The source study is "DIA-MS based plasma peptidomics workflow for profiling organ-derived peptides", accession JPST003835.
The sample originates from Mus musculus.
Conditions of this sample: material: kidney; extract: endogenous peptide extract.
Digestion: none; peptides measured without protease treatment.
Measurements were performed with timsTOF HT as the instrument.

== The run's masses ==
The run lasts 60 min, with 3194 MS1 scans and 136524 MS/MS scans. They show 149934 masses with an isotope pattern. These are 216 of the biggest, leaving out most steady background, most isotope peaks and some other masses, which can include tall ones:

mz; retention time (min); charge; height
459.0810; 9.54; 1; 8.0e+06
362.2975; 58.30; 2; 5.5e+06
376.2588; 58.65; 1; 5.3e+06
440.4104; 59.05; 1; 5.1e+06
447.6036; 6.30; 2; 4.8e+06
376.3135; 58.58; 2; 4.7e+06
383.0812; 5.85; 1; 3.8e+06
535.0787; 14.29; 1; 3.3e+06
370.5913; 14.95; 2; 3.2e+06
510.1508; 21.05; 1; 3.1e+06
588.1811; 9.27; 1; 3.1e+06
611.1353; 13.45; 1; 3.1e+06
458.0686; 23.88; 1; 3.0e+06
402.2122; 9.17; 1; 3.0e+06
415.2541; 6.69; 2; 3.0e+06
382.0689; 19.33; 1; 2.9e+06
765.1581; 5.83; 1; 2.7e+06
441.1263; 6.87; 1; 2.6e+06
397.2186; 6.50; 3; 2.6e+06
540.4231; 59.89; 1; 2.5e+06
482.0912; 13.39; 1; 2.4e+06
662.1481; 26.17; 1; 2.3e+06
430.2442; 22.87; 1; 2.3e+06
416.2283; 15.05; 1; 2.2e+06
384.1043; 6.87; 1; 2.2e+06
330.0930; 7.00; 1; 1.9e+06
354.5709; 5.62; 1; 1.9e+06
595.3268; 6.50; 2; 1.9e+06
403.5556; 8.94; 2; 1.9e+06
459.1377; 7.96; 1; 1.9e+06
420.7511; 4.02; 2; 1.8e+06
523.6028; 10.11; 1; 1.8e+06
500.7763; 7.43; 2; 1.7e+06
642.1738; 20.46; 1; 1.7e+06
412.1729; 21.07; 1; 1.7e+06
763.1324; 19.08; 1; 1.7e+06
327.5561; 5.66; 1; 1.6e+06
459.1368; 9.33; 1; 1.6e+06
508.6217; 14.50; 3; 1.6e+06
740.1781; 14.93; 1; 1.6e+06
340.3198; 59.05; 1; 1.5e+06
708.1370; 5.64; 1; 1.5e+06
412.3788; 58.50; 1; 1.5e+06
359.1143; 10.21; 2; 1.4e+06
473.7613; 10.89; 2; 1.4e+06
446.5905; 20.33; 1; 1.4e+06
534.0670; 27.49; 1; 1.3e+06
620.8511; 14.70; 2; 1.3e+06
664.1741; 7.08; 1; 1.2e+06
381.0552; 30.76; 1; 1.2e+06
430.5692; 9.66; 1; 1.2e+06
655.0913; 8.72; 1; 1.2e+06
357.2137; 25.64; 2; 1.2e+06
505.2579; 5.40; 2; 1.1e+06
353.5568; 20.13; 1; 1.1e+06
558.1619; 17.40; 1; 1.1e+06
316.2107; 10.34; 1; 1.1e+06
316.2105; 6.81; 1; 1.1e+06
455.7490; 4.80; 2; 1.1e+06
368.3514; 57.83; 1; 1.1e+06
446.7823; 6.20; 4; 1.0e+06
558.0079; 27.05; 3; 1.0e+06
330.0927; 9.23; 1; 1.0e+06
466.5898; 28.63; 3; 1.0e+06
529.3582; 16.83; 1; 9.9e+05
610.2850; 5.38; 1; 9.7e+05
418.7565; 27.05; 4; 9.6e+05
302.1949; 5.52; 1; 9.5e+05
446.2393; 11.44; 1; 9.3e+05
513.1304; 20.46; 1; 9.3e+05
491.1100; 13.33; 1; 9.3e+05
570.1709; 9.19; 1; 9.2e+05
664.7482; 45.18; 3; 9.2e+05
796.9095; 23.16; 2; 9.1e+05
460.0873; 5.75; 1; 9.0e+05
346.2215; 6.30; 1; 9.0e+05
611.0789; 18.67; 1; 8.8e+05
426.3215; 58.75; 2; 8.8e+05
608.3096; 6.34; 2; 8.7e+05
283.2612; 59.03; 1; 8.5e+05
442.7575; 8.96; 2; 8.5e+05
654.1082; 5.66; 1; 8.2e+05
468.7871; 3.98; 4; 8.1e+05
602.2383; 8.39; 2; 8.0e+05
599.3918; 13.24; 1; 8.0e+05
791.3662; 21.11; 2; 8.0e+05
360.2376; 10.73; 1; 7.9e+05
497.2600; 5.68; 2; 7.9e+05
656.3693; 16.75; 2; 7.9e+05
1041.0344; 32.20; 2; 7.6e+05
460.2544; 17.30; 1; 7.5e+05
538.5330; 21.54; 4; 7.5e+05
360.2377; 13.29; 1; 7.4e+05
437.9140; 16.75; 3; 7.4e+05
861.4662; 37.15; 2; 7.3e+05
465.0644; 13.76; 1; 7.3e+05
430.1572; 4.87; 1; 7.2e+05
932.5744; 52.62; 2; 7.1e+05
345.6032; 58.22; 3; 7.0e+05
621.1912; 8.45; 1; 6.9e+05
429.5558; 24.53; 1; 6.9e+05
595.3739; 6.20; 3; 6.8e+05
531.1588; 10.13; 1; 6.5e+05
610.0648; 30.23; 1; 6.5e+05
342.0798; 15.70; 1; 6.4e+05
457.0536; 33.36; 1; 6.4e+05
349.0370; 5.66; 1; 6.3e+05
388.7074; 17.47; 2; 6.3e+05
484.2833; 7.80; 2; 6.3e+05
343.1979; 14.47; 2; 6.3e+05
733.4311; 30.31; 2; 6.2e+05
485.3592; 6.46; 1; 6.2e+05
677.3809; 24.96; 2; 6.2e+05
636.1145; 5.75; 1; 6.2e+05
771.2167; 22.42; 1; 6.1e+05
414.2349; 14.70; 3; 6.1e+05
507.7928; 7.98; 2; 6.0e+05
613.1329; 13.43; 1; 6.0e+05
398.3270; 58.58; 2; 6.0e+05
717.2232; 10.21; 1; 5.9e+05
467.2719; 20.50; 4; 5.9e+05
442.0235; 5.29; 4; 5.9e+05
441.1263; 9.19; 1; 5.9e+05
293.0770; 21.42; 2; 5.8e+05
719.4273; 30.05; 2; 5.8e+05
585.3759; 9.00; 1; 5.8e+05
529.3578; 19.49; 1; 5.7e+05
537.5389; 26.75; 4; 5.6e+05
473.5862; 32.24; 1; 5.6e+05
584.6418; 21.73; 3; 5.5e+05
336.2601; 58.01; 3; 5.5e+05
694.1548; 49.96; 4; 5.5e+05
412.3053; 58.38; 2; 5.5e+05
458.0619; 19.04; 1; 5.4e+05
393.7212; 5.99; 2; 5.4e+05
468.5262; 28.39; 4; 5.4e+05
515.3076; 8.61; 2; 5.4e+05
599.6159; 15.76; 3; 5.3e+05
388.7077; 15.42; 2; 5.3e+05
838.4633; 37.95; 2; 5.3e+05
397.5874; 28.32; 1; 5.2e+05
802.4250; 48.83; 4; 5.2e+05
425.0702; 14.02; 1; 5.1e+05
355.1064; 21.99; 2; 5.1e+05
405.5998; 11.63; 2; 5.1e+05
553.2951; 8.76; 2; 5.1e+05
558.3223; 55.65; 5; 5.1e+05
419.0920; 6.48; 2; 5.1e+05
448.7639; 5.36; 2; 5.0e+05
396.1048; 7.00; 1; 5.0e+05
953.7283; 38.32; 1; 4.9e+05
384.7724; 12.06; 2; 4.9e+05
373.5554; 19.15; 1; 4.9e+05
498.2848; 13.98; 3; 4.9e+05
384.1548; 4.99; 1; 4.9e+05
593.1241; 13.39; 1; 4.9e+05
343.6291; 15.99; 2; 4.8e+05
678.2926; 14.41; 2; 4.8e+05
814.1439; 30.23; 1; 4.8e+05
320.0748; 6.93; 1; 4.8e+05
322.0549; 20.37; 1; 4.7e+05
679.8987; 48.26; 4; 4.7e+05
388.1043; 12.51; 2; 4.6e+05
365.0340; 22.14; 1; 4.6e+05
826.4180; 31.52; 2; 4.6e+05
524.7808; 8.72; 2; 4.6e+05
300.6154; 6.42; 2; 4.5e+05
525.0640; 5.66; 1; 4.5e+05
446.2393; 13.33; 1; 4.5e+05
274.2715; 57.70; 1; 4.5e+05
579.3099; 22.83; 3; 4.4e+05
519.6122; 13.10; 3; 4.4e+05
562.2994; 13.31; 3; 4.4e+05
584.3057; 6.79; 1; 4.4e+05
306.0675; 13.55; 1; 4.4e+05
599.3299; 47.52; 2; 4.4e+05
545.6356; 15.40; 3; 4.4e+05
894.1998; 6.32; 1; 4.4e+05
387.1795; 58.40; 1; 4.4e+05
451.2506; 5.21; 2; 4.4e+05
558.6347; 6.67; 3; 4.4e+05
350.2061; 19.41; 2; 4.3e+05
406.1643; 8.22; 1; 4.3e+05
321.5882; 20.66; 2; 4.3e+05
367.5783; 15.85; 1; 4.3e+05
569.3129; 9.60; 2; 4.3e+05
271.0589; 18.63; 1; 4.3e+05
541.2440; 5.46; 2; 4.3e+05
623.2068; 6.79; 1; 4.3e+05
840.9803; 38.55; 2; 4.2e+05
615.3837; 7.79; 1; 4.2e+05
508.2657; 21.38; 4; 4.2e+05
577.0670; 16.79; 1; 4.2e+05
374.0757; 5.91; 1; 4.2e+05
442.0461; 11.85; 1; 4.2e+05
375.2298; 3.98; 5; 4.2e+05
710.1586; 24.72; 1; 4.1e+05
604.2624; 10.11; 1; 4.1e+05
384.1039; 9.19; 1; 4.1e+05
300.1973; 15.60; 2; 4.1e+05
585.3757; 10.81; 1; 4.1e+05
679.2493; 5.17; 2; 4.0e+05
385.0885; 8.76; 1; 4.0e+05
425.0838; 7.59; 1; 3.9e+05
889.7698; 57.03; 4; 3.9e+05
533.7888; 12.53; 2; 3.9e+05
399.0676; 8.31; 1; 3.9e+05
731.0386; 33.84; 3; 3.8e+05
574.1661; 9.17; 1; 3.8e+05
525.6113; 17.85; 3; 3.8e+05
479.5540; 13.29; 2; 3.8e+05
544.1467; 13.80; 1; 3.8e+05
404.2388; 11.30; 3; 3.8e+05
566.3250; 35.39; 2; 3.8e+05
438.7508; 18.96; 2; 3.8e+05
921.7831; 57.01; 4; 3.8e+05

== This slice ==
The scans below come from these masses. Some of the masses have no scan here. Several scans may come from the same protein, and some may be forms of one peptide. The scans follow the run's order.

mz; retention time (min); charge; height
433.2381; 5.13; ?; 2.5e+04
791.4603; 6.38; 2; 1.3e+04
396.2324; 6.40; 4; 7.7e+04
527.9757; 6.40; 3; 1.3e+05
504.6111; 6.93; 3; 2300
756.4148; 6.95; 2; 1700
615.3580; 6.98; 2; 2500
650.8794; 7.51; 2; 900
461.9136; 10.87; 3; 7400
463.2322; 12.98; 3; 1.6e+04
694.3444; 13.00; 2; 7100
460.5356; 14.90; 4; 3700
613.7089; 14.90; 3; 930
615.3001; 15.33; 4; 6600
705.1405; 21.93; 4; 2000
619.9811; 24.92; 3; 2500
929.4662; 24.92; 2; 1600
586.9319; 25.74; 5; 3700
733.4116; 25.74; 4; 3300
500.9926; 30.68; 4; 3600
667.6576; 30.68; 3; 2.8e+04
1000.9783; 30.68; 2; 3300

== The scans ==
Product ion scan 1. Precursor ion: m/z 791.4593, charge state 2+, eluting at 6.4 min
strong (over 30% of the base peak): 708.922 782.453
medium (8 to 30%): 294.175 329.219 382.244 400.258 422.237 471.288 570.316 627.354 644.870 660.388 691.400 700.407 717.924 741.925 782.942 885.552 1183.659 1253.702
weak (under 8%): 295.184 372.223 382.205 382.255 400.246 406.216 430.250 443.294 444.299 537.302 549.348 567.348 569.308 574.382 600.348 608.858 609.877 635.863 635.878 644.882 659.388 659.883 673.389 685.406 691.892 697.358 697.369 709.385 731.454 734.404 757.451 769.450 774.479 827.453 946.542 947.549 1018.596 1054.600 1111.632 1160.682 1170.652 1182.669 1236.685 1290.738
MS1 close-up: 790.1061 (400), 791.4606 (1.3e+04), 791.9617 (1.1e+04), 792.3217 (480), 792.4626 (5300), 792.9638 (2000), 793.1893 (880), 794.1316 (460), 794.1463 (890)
Fragment ions: y3 at 422.237 | y4 at 569.308 | y5 at 697.369 | y8 at 1054.600 | y9 at 1111.632 | y10 at 1182.669 | y11 at 1253.702 | y11^2 at 627.354 | y12^2 at 691.400 | y13^2 at 741.925 | b3 at 329.219 | b4 at 400.258 | b5 at 471.288 | b8 at 757.451 | b9 at 885.552 | b11 at 1160.682 | b12^2 at 644.870 | b13^2 at 708.922 | y11-NH3 at 1236.685 | b4-H2O at 382.244 | b12-H2O^2 at 635.863 | b13-NH3^2 at 700.407 | parent-H2O^2 at 782.453 | parent-NH3^2 at 782.942 | int TKAA at 372.223
Leading candidate: VTKAAGTKKQFQKF
Probability correct: 99%

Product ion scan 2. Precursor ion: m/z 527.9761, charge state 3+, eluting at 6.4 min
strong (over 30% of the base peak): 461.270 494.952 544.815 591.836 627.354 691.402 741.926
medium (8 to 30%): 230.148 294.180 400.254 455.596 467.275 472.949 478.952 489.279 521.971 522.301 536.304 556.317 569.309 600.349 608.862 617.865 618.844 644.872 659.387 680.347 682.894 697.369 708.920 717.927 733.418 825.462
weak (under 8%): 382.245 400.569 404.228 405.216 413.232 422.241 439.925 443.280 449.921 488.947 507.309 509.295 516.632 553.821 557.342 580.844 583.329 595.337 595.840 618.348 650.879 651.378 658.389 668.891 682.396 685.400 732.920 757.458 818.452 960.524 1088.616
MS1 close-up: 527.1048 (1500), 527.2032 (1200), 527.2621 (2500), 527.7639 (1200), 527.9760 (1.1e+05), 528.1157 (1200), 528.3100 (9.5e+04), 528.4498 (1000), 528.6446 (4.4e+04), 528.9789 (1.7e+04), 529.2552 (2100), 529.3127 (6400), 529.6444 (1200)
The same neutral mass as scan 1, in a different charge state and at about the same time. Recurring here: scan 1's b12^2, b13^2, y3, y4, y5, y11^2, y12^2 and y13^2.
Fragment ions: y2 at 294.180 | y3 at 422.241 | y4 at 569.309 | y5 at 697.369 | y6 at 825.462 | y6^2 at 413.232 | y9^2 at 556.317 | y10^2 at 591.836 | y11^2 at 627.354 | y12^2 at 691.402 | y12^3 at 461.270 | y13^2 at 741.926 | y13^3 at 494.952 | b4 at 400.254 | b8 at 757.458 | b9^2 at 443.280 | b10^2 at 507.309 | b11^2 at 580.844 | b12^2 at 644.872 | b13^2 at 708.920 | y3-H2O at 404.228 | y3-NH3 at 405.216 | y5-NH3 at 680.347 | y11-H2O^2 at 618.348 | y11-NH3^2 at 618.844 | y12-H2O^2 at 682.396 | y12-NH3^2 at 682.894 | y13-H2O^2 at 732.920 | y13-NH3^2 at 733.418 | b4-H2O at 382.245 | parent-H2O^3 at 521.971 | parent-NH3^3 at 522.301
Leading candidate: VTKAAGTKKQFQKF
Probability correct: 99%

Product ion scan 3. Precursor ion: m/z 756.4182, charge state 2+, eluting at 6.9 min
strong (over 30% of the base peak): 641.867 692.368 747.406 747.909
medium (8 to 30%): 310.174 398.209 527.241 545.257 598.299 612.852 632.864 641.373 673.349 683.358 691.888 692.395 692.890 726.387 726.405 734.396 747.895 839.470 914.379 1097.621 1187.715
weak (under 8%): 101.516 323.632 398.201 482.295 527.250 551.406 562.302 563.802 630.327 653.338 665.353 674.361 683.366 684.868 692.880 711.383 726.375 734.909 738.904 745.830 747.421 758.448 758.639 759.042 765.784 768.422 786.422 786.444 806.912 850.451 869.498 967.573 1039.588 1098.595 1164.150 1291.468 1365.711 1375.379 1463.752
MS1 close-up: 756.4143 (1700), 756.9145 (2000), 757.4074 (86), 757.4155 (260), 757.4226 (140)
Fragment ions: y2 at 310.174 | y5 at 726.387 | y6 at 839.470 | y7 at 967.573 | y9^2 at 612.852 | y10^2 at 641.373 | y11^2 at 691.888 | b5 at 545.257 | b6 at 673.349 | b7 at 786.444 | b9 at 1039.588 | b11 at 1365.711 | b11^2 at 683.358 | y10-NH3^2 at 632.864 | y11-NH3^2 at 683.366 | b4-H2O at 398.201 | b5-H2O at 527.250 | b7-H2O at 768.422 | b11-H2O^2 at 674.361 | parent-H2O^2 at 747.406 | parent-NH3^2 at 747.895 | y11^2 13C at 692.395 | parent-H2O^2 13C at 747.909
Leading candidate: ETGKEKLPRYYK
Probability correct: 99%

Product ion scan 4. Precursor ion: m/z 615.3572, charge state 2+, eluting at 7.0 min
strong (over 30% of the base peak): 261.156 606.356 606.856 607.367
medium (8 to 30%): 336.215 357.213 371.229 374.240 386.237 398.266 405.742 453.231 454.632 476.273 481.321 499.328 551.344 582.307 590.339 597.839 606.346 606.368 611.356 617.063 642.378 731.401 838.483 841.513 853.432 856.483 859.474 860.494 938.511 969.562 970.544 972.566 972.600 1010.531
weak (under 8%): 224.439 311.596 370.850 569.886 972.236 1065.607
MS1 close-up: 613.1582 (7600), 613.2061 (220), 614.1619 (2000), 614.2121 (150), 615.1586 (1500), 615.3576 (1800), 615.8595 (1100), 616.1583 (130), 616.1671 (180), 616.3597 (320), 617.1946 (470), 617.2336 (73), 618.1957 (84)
Fragment ions: y2 at 261.156 | y3 at 374.240 | y6 at 731.401 | y7 at 859.474 | y8 at 972.566 | b3 at 371.229 | b4 at 499.328 | b7 at 856.483 | b8 at 969.562 | y3-NH3 at 357.213 | b4-H2O at 481.321 | b7-H2O at 838.483 | b8-H2O^2 at 476.273 | b9-H2O at 1065.607 | parent-H2O^2 at 606.356 | parent-NH3^2 at 606.856
Leading candidate: EKLKEEVINK
Probability correct: 98%

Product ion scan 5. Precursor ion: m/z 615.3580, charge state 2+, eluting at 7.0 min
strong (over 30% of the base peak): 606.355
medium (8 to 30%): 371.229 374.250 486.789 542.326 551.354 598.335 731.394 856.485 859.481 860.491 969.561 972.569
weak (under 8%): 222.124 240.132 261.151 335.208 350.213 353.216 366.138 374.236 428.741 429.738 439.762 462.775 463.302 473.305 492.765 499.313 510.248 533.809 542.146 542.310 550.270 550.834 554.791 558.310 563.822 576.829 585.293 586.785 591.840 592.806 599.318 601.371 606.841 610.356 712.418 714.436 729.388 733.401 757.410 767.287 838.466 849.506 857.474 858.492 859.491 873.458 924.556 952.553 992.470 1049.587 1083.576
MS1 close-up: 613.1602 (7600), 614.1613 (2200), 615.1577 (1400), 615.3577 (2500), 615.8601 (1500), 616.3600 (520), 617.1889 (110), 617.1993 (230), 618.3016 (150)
Same precursor as scan 4 and at about the same time. The peaks in common include scan 4's b3, b7, b8, y2, y3, y6, y7 and y8.
Fragment ions: y2 at 261.151 | y3 at 374.236 | y4 at 473.305 | y6 at 731.394 | y7 at 859.491 | y8 at 972.569 | y8^2 at 486.789 | y9^2 at 550.834 | b3 at 371.229 | b6 at 757.410 | b7 at 856.485 | b7^2 at 428.741 | b8 at 969.561 | b9^2 at 542.310 | y9-NH3^2 at 542.326 | b2-H2O at 240.132 | b3-H2O at 353.216 | b5-H2O at 610.356 | b7-H2O at 838.466 | b8-NH3 at 952.553 | parent-H2O^2 at 606.355 | parent-NH3^2 at 606.841
Leading candidate: EKLKEEVINK
Probability correct: 99%

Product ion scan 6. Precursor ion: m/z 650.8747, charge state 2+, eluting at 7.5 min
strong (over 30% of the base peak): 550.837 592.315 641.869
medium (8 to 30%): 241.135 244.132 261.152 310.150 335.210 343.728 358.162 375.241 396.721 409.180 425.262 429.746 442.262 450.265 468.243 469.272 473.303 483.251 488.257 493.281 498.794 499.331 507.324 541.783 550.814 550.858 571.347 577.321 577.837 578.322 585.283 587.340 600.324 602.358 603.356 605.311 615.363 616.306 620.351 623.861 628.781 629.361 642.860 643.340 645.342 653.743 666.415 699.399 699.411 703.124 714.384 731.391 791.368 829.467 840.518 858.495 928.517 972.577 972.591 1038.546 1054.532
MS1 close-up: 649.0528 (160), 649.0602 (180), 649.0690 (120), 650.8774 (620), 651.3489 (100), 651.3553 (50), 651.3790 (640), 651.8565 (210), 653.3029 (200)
Compared with scan 5, this peptide measures about 71.03 Da heavier. Shared peaks include that scan's y2, y4, y6, y8 and y9^2. Moved by the same mass: scan 5's b3 to 442.262 (b4 here).
Fragment ions: y2 at 261.152 | y4 at 473.303 | y5 at 602.358 | y6 at 731.391 | y8 at 972.577 | y9^2 at 550.837 | y10^2 at 615.363 | b4 at 442.262 | b6 at 699.399 | y2-NH3 at 244.132 | parent-H2O^2 at 641.869 | int EEV at 358.162
Leading candidate: AEKLKEEVINK
Probability correct: 99%

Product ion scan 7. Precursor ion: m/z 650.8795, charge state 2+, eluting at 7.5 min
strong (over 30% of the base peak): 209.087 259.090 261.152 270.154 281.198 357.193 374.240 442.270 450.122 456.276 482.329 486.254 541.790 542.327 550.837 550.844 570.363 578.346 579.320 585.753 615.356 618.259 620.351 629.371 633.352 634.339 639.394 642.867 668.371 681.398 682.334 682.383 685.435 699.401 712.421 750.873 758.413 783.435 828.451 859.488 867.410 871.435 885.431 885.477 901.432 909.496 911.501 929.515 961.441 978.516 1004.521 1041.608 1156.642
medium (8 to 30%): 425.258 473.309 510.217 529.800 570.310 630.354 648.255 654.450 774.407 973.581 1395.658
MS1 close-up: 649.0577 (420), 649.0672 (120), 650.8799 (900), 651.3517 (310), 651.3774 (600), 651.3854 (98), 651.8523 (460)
The same precursor as scan 6 and at about the same time. The peaks in common include scan 6's b4, b6, y2, y4, y9^2 and y10^2.
Fragment ions: y2 at 261.152 | y3 at 374.240 | y4 at 473.309 | y7 at 859.488 | y9^2 at 550.837 | y10^2 at 615.356 | b4 at 442.270 | b5 at 570.363 | b6 at 699.401 | b7 at 828.451 | y4-NH3 at 456.276 | y6-H2O^2 at 357.193 | y9-NH3^2 at 542.327 | b6-H2O at 681.398 | b6-NH3 at 682.383 | b8-H2O at 909.496 | int KEEV at 486.254
Leading candidate: AEKLKEEVINK
Probability correct: 99%

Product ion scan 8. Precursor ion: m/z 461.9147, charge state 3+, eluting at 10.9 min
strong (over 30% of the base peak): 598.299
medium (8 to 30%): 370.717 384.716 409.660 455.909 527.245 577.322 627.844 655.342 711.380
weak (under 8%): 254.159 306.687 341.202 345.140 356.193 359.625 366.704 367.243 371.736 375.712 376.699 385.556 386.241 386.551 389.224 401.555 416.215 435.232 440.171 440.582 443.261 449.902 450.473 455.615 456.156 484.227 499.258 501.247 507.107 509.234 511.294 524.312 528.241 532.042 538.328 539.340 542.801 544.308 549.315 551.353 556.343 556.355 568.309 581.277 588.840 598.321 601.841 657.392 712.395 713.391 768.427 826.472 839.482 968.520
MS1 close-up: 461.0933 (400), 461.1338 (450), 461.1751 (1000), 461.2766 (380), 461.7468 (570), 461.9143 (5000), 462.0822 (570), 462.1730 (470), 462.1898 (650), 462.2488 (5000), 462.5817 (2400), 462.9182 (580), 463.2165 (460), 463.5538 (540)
Compared with scan 3, the neutral mass is about 128.10 Da lighter. Moved by the same mass, divided by the ion's charge: scan 3's y5 to 598.299 (y4 here), y6 to 711.380 (y5 here), y7 to 839.482 (y6 here), y10^2 to 577.322 (y9^2 here), y11^2 to 627.844 (y10^2 here).
Fragment ions: y2 at 345.140 | y3 at 501.247 | y4 at 598.299 | y5 at 711.380 | y5^2 at 356.193 | y6 at 839.482 | y7 at 968.520 | y9^2 at 577.322 | y10^2 at 627.844 | b4 at 416.215 | b10^2 at 601.841 | y3-NH3 at 484.227 | y4-NH3 at 581.277 | y9-H2O^2 at 568.309 | b5-H2O at 527.245 | b6-H2O at 655.342 | b7-H2O at 768.427 | b7-H2O^2 at 384.716 | b9-H2O^2 at 511.294 | parent-H2O^3 at 455.909 | int PR at 254.159 | int LPR at 367.243 | int KEK at 386.241 | int GKEK at 443.261
Leading candidate: ETGKEKLPRYY
Probability correct: 99%

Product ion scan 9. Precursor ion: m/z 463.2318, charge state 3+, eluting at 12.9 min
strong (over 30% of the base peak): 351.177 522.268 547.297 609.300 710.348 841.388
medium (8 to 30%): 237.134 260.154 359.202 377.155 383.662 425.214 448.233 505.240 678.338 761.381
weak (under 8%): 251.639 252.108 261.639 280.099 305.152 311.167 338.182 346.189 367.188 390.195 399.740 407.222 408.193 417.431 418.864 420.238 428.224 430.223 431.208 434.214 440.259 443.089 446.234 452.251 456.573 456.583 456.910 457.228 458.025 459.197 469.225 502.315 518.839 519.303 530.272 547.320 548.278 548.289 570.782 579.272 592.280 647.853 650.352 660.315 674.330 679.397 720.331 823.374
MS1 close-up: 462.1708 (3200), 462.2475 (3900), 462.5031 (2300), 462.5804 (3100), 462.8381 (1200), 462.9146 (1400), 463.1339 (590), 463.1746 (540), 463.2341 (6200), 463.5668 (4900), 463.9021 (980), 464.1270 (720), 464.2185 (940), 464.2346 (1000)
Fragment ions: y2 at 338.182 | y3 at 425.214 | y4 at 522.268 | y4^2 at 261.639 | y5 at 609.300 | y5^2 at 305.152 | y6 at 710.348 | y7 at 841.388 | b2 at 237.134 | b3 at 351.177 | b4 at 448.233 | b5 at 547.297 | b6 at 678.338 | b7^2 at 390.195 | y3-NH3 at 408.193 | y4-NH3 at 505.240 | y5-NH3 at 592.280 | y7-H2O at 823.374 | b4-H2O at 430.223 | b4-NH3 at 431.208 | b5-NH3 at 530.272 | b7-H2O at 761.381 | a4 at 420.238 | a5 at 519.303 | parent-H2O^3 at 457.228 | int HN at 252.108 | int SPSR at 428.224
Leading candidate: VHNPVMTSPSRY
Probability correct: 99%

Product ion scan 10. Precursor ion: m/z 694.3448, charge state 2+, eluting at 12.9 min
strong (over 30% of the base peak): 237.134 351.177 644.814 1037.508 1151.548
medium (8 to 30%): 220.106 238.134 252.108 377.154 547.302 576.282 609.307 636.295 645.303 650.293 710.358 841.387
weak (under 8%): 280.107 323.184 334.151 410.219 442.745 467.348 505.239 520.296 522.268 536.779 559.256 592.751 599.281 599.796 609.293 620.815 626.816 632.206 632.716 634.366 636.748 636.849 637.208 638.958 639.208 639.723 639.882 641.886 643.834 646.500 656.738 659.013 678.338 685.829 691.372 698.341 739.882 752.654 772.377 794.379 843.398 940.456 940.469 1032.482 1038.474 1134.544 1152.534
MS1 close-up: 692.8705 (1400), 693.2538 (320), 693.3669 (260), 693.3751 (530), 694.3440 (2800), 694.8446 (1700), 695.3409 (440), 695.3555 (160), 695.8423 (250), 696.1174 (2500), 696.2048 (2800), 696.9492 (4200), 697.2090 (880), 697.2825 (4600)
Same neutral mass as scan 9, at another charge and at about the same time. The peaks in common include that scan's b2, b3, b5, b6, y4, y5 and y7.
Fragment ions: y4 at 522.268 | y5 at 609.293 | y7 at 841.387 | y8 at 940.456 | y9 at 1037.508 | y10 at 1151.548 | y10^2 at 576.282 | y11^2 at 644.814 | b2 at 237.134 | b3 at 351.177 | b5 at 547.302 | b6 at 678.338 | y4-NH3 at 505.239 | y11-NH3^2 at 636.295 | b3-NH3 at 334.151 | b10-H2O at 1032.482 | a3 at 323.184 | parent-NH3^2 at 685.829 | int HN at 252.108
Leading candidate: VHNPVMTSPSRY
Probability correct: 99%

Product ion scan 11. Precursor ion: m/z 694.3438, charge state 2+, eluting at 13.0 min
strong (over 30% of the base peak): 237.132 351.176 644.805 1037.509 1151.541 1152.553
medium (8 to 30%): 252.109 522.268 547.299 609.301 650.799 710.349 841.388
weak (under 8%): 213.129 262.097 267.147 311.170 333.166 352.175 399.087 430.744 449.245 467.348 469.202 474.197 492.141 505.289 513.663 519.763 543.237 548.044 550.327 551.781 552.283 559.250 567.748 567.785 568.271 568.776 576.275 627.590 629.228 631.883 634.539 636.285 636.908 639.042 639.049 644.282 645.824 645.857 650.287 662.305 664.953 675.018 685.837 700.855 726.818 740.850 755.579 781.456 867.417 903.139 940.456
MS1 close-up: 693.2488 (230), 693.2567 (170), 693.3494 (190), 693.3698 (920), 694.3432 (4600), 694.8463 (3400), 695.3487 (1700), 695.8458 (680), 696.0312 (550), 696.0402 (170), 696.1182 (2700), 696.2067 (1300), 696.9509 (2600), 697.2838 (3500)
The same neutral mass as scan 9, at another charge and at about the same time. The peaks in common include scan 9's b2, b3, b5, y4, y5, y6 and y7.
Fragment ions: y4 at 522.268 | y5 at 609.301 | y6 at 710.349 | y7 at 841.388 | y8 at 940.456 | y9 at 1037.509 | y10 at 1151.541 | y10^2 at 576.275 | y11^2 at 644.805 | b2 at 237.132 | b3 at 351.176 | b5 at 547.299 | y11-NH3^2 at 636.285 | b3-H2O at 333.166 | parent-NH3^2 at 685.837 | int HN at 252.109 | int NPV at 311.170 | y10 13C at 1152.553
Leading candidate: VHNPVMTSPSRY
Probability correct: 99%

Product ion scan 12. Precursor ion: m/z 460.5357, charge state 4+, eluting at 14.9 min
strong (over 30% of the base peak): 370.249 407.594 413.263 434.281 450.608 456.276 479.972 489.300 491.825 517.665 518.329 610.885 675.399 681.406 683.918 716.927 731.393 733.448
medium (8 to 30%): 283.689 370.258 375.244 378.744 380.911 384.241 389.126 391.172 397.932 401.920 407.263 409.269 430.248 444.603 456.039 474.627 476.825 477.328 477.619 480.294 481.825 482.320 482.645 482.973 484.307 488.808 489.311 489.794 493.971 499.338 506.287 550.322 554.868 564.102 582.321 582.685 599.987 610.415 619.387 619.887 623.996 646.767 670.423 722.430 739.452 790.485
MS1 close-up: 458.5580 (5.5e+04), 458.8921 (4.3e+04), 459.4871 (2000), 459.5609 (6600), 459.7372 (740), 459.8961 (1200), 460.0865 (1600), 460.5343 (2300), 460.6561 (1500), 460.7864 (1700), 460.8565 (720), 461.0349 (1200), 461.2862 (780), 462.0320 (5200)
Fragment ions: y6 at 731.393 | y7^2 at 430.248 | b5 at 610.415 | b6 at 739.452 | b7^2 at 434.281 | b9^2 at 554.868 | b9^3 at 370.249 | b10^2 at 619.387 | b10^3 at 413.263 | b11^2 at 683.918 | b11^3 at 456.276 | b12^2 at 733.448 | b12^3 at 489.300 | b3-NH3 at 409.269 | b6-NH3 at 722.430 | b11-NH3^2 at 675.399 | b10^2 13C at 619.887
Leading candidate: RRLLAEKLKEEVINK
Probability correct: 99%

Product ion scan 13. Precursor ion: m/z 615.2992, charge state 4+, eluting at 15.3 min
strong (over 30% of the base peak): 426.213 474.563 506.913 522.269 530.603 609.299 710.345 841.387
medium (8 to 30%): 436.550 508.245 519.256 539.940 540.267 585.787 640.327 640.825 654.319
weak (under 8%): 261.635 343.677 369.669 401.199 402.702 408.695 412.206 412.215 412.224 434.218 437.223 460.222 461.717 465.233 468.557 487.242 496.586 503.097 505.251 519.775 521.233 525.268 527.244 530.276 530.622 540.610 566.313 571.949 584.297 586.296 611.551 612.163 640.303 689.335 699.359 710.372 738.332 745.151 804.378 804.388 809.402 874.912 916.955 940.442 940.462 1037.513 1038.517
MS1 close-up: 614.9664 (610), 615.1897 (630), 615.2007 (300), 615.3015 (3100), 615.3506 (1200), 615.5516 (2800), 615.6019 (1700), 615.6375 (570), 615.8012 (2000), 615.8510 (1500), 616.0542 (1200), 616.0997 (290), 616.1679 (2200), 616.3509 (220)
Relative to scan 10, this peptide measures about 1070.49 Da heavier. The peaks in common include that scan's y4, y5, y7, y8 and y9.
Fragment ions: y4 at 522.269 | y4^2 at 261.635 | y5 at 609.299 | y6 at 710.345 | y7 at 841.387 | y8 at 940.462 | y9 at 1037.513 | y9^2 at 519.256 | y14^2 at 804.388 | b6 at 738.332 | b6^2 at 369.669 | b7^2 at 426.213 | b10^2 at 585.787 | b11^2 at 654.319 | b11^3 at 436.550 | b12^3 at 474.563 | b13^3 at 506.913 | b14^2 at 809.402 | b14^3 at 539.940 | b15^2 at 874.912 | b9-H2O^2 at 527.244
Leading candidate: GYHKDHLYGVHNPVMTSPSRY
Probability correct: 99%

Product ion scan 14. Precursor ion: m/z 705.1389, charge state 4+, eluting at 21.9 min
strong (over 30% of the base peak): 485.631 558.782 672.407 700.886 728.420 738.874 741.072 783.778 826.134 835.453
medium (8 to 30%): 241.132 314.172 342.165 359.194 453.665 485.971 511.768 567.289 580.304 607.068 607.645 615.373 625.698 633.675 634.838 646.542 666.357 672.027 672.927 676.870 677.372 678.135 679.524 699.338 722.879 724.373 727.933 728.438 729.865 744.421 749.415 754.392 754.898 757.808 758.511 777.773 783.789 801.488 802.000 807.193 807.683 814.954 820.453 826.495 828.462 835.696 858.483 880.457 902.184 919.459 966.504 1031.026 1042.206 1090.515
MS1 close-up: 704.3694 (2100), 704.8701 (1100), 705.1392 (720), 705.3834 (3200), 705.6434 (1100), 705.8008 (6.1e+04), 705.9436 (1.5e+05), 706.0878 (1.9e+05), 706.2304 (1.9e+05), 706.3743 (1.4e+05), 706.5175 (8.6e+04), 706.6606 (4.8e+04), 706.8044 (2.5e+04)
Fragment ions: y11^2 at 672.407 | y20^3 at 826.134 | b3 at 342.165 | b9 at 1090.515 | b17^2 at 1031.026 | y10-NH3^2 at 615.373 | y12-NH3^2 at 727.933 | a3 at 314.172 | parent-NH3^4 at 700.886 | y12-NH3^2 13C at 728.438
Leading candidate: (ac)-ADIQTERAYQKQPTIFQNKKRVL
Probability correct: 60%

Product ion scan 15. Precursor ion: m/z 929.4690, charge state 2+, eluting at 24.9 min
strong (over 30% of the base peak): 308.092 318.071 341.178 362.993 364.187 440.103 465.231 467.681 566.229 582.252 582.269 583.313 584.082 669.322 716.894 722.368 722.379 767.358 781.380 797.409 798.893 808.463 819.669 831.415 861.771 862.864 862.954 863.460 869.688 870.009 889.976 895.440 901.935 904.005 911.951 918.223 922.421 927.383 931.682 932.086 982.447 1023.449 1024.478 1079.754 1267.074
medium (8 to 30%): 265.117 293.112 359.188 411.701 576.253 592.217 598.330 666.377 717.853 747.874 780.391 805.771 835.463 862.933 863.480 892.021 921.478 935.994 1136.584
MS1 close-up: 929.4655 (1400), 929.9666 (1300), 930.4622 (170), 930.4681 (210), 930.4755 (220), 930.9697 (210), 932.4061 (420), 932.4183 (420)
Fragment ions: y4 at 582.252 | y12^2 at 747.874 | y13^2 at 797.409 | b2 at 265.117 | b3 at 364.187 | b4 at 465.231 | b6 at 722.368 | b7 at 835.463 | b12^2 at 716.894 | b14^2 at 862.954 | b14^2 13C at 863.460
Leading candidate: TYVTKELQAEIRYED
Probability correct: 99%

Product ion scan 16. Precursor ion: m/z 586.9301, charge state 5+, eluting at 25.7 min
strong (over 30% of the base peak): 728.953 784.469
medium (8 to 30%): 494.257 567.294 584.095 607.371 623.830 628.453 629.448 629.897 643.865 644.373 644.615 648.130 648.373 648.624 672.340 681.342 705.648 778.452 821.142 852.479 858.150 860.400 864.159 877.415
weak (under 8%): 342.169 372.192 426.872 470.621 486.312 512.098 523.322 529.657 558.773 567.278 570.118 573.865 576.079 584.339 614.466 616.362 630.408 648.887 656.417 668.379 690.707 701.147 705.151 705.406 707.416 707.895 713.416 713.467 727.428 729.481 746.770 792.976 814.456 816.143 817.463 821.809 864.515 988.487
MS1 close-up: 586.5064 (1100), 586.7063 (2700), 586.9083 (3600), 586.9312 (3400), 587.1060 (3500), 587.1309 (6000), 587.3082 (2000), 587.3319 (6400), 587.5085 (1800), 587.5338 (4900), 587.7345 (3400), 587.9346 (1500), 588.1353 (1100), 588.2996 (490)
Fragment ions: y5 at 628.453 | y10^2 at 629.897 | y12^2 at 728.953 | y12^3 at 486.312 | y13^2 at 792.976 | y20^3 at 821.142 | b3 at 342.169 | y13-NH3^2 at 784.469
Leading candidate: (ac)-ADIQTERAYQKQPTIFQNKKRVLL
Probability correct: 90%

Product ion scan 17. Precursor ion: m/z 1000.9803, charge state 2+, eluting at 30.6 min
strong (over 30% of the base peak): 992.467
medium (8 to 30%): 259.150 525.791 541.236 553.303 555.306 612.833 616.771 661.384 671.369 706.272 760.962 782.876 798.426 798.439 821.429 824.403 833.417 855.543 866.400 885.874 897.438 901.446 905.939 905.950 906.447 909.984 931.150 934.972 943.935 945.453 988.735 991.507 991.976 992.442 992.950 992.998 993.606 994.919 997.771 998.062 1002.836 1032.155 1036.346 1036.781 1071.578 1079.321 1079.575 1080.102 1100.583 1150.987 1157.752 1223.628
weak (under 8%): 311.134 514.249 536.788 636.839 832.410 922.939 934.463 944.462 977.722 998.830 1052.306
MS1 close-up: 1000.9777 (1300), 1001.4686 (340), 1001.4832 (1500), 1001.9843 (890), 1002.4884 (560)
Fragment ions: b5 at 661.384 | b6 at 798.439 | b13^2 at 832.410 | b14^2 at 905.950 | b15^2 at 934.463 | b9-H2O^2 at 553.303 | b14-NH3^2 at 897.438 | parent-H2O^2 at 991.976 | parent-NH3^2 at 992.467 | b14^2 13C at 906.447
Leading candidate: QFRKTHPDIFTEYFGD
Probability correct: 90%

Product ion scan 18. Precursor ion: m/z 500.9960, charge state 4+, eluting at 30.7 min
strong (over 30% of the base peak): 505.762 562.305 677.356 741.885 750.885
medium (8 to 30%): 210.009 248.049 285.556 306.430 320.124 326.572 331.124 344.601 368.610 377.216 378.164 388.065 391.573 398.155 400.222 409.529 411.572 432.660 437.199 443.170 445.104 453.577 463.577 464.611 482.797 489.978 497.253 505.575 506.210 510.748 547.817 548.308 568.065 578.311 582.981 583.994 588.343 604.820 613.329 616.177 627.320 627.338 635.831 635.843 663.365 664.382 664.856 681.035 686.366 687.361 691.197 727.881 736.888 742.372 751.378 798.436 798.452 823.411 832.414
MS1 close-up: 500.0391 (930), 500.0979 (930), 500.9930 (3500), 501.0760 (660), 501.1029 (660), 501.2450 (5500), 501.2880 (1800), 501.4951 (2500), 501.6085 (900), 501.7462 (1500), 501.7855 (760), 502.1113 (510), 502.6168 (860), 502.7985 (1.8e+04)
Fragment ions: b6 at 798.436 | b8^2 at 505.762 | b9^2 at 562.305 | b10^2 at 635.843 | b11^2 at 686.366 | b12^2 at 750.885 | b13^2 at 832.414 | y3-H2O at 320.124 | b8-NH3^2 at 497.253 | b10-NH3^2 at 627.320 | b11-H2O^2 at 677.356 | b12-H2O^2 at 741.885 | b12-NH3^2 at 742.372 | b13-H2O^2 at 823.411 | int FTE at 378.164
Leading candidate: QFRKTHPDIFTEYFGD
Probability correct: 90%

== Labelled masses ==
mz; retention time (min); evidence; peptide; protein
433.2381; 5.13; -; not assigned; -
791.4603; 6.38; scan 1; VTKAAGTKKQFQKF; Rps11
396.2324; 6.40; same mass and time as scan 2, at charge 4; VTKAAGTKKQFQKF; Rps11
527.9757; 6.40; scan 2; VTKAAGTKKQFQKF; Rps11
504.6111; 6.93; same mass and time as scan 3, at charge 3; ETGKEKLPRYYK; Rps11
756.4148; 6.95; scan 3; ETGKEKLPRYYK; Rps11
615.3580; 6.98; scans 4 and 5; EKLKEEVINK; Cfap36
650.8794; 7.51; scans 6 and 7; AEKLKEEVINK; Cfap36
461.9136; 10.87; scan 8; ETGKEKLPRYY; Rps11
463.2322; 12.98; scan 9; VHNPVMTSPSRY; Prom1
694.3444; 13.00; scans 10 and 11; VHNPVMTSPSRY; Prom1
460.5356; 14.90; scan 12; RRLLAEKLKEEVINK; Cfap36
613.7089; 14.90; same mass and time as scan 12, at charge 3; RRLLAEKLKEEVINK; Cfap36
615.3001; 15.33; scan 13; GYHKDHLYGVHNPVMTSPSRY; Prom1
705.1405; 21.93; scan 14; (ac)-ADIQTERAYQKQPTIFQNKKRVL (uncertain); Rps11, if the peptide is right
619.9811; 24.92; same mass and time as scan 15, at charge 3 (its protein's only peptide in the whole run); TYVTKELQAEIRYED; Protein C19orf12 homolog (Q8WUR0) (rests on one peptide)
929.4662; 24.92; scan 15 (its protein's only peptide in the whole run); TYVTKELQAEIRYED; Protein C19orf12 homolog (Q8WUR0) (rests on one peptide)
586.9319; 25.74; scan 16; (ac)-ADIQTERAYQKQPTIFQNKKRVLL; Rps11
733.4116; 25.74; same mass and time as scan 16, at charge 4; (ac)-ADIQTERAYQKQPTIFQNKKRVLL; Rps11
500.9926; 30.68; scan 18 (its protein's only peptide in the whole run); QFRKTHPDIFTEYFGD; Depdc7 (rests on one peptide)
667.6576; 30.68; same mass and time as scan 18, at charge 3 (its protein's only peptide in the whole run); QFRKTHPDIFTEYFGD; Depdc7 (rests on one peptide)
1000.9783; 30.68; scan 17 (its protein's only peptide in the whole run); QFRKTHPDIFTEYFGD; Depdc7 (rests on one peptide)

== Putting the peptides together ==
- Scans 1, 2, 3, 8 and 16: 4 peptides of Small ribosomal subunit protein uS17 (Rps11, P62281). These scans cover residues 2-25, 27-38 and 145-158 of its 158 residues. Scan 14 may belong here too.
- Scans 4, 5, 6, 7 and 12: 3 peptides of Cilia- and flagella-associated protein 36 (Cfap36, Q8C6E0). These scans cover residues 329-343 of its 343 residues.
- Scans 9, 10, 11 and 13: 2 peptides of Prominin-1 (Prom1, O54990). These scans cover residues 847-867 of its 867 residues.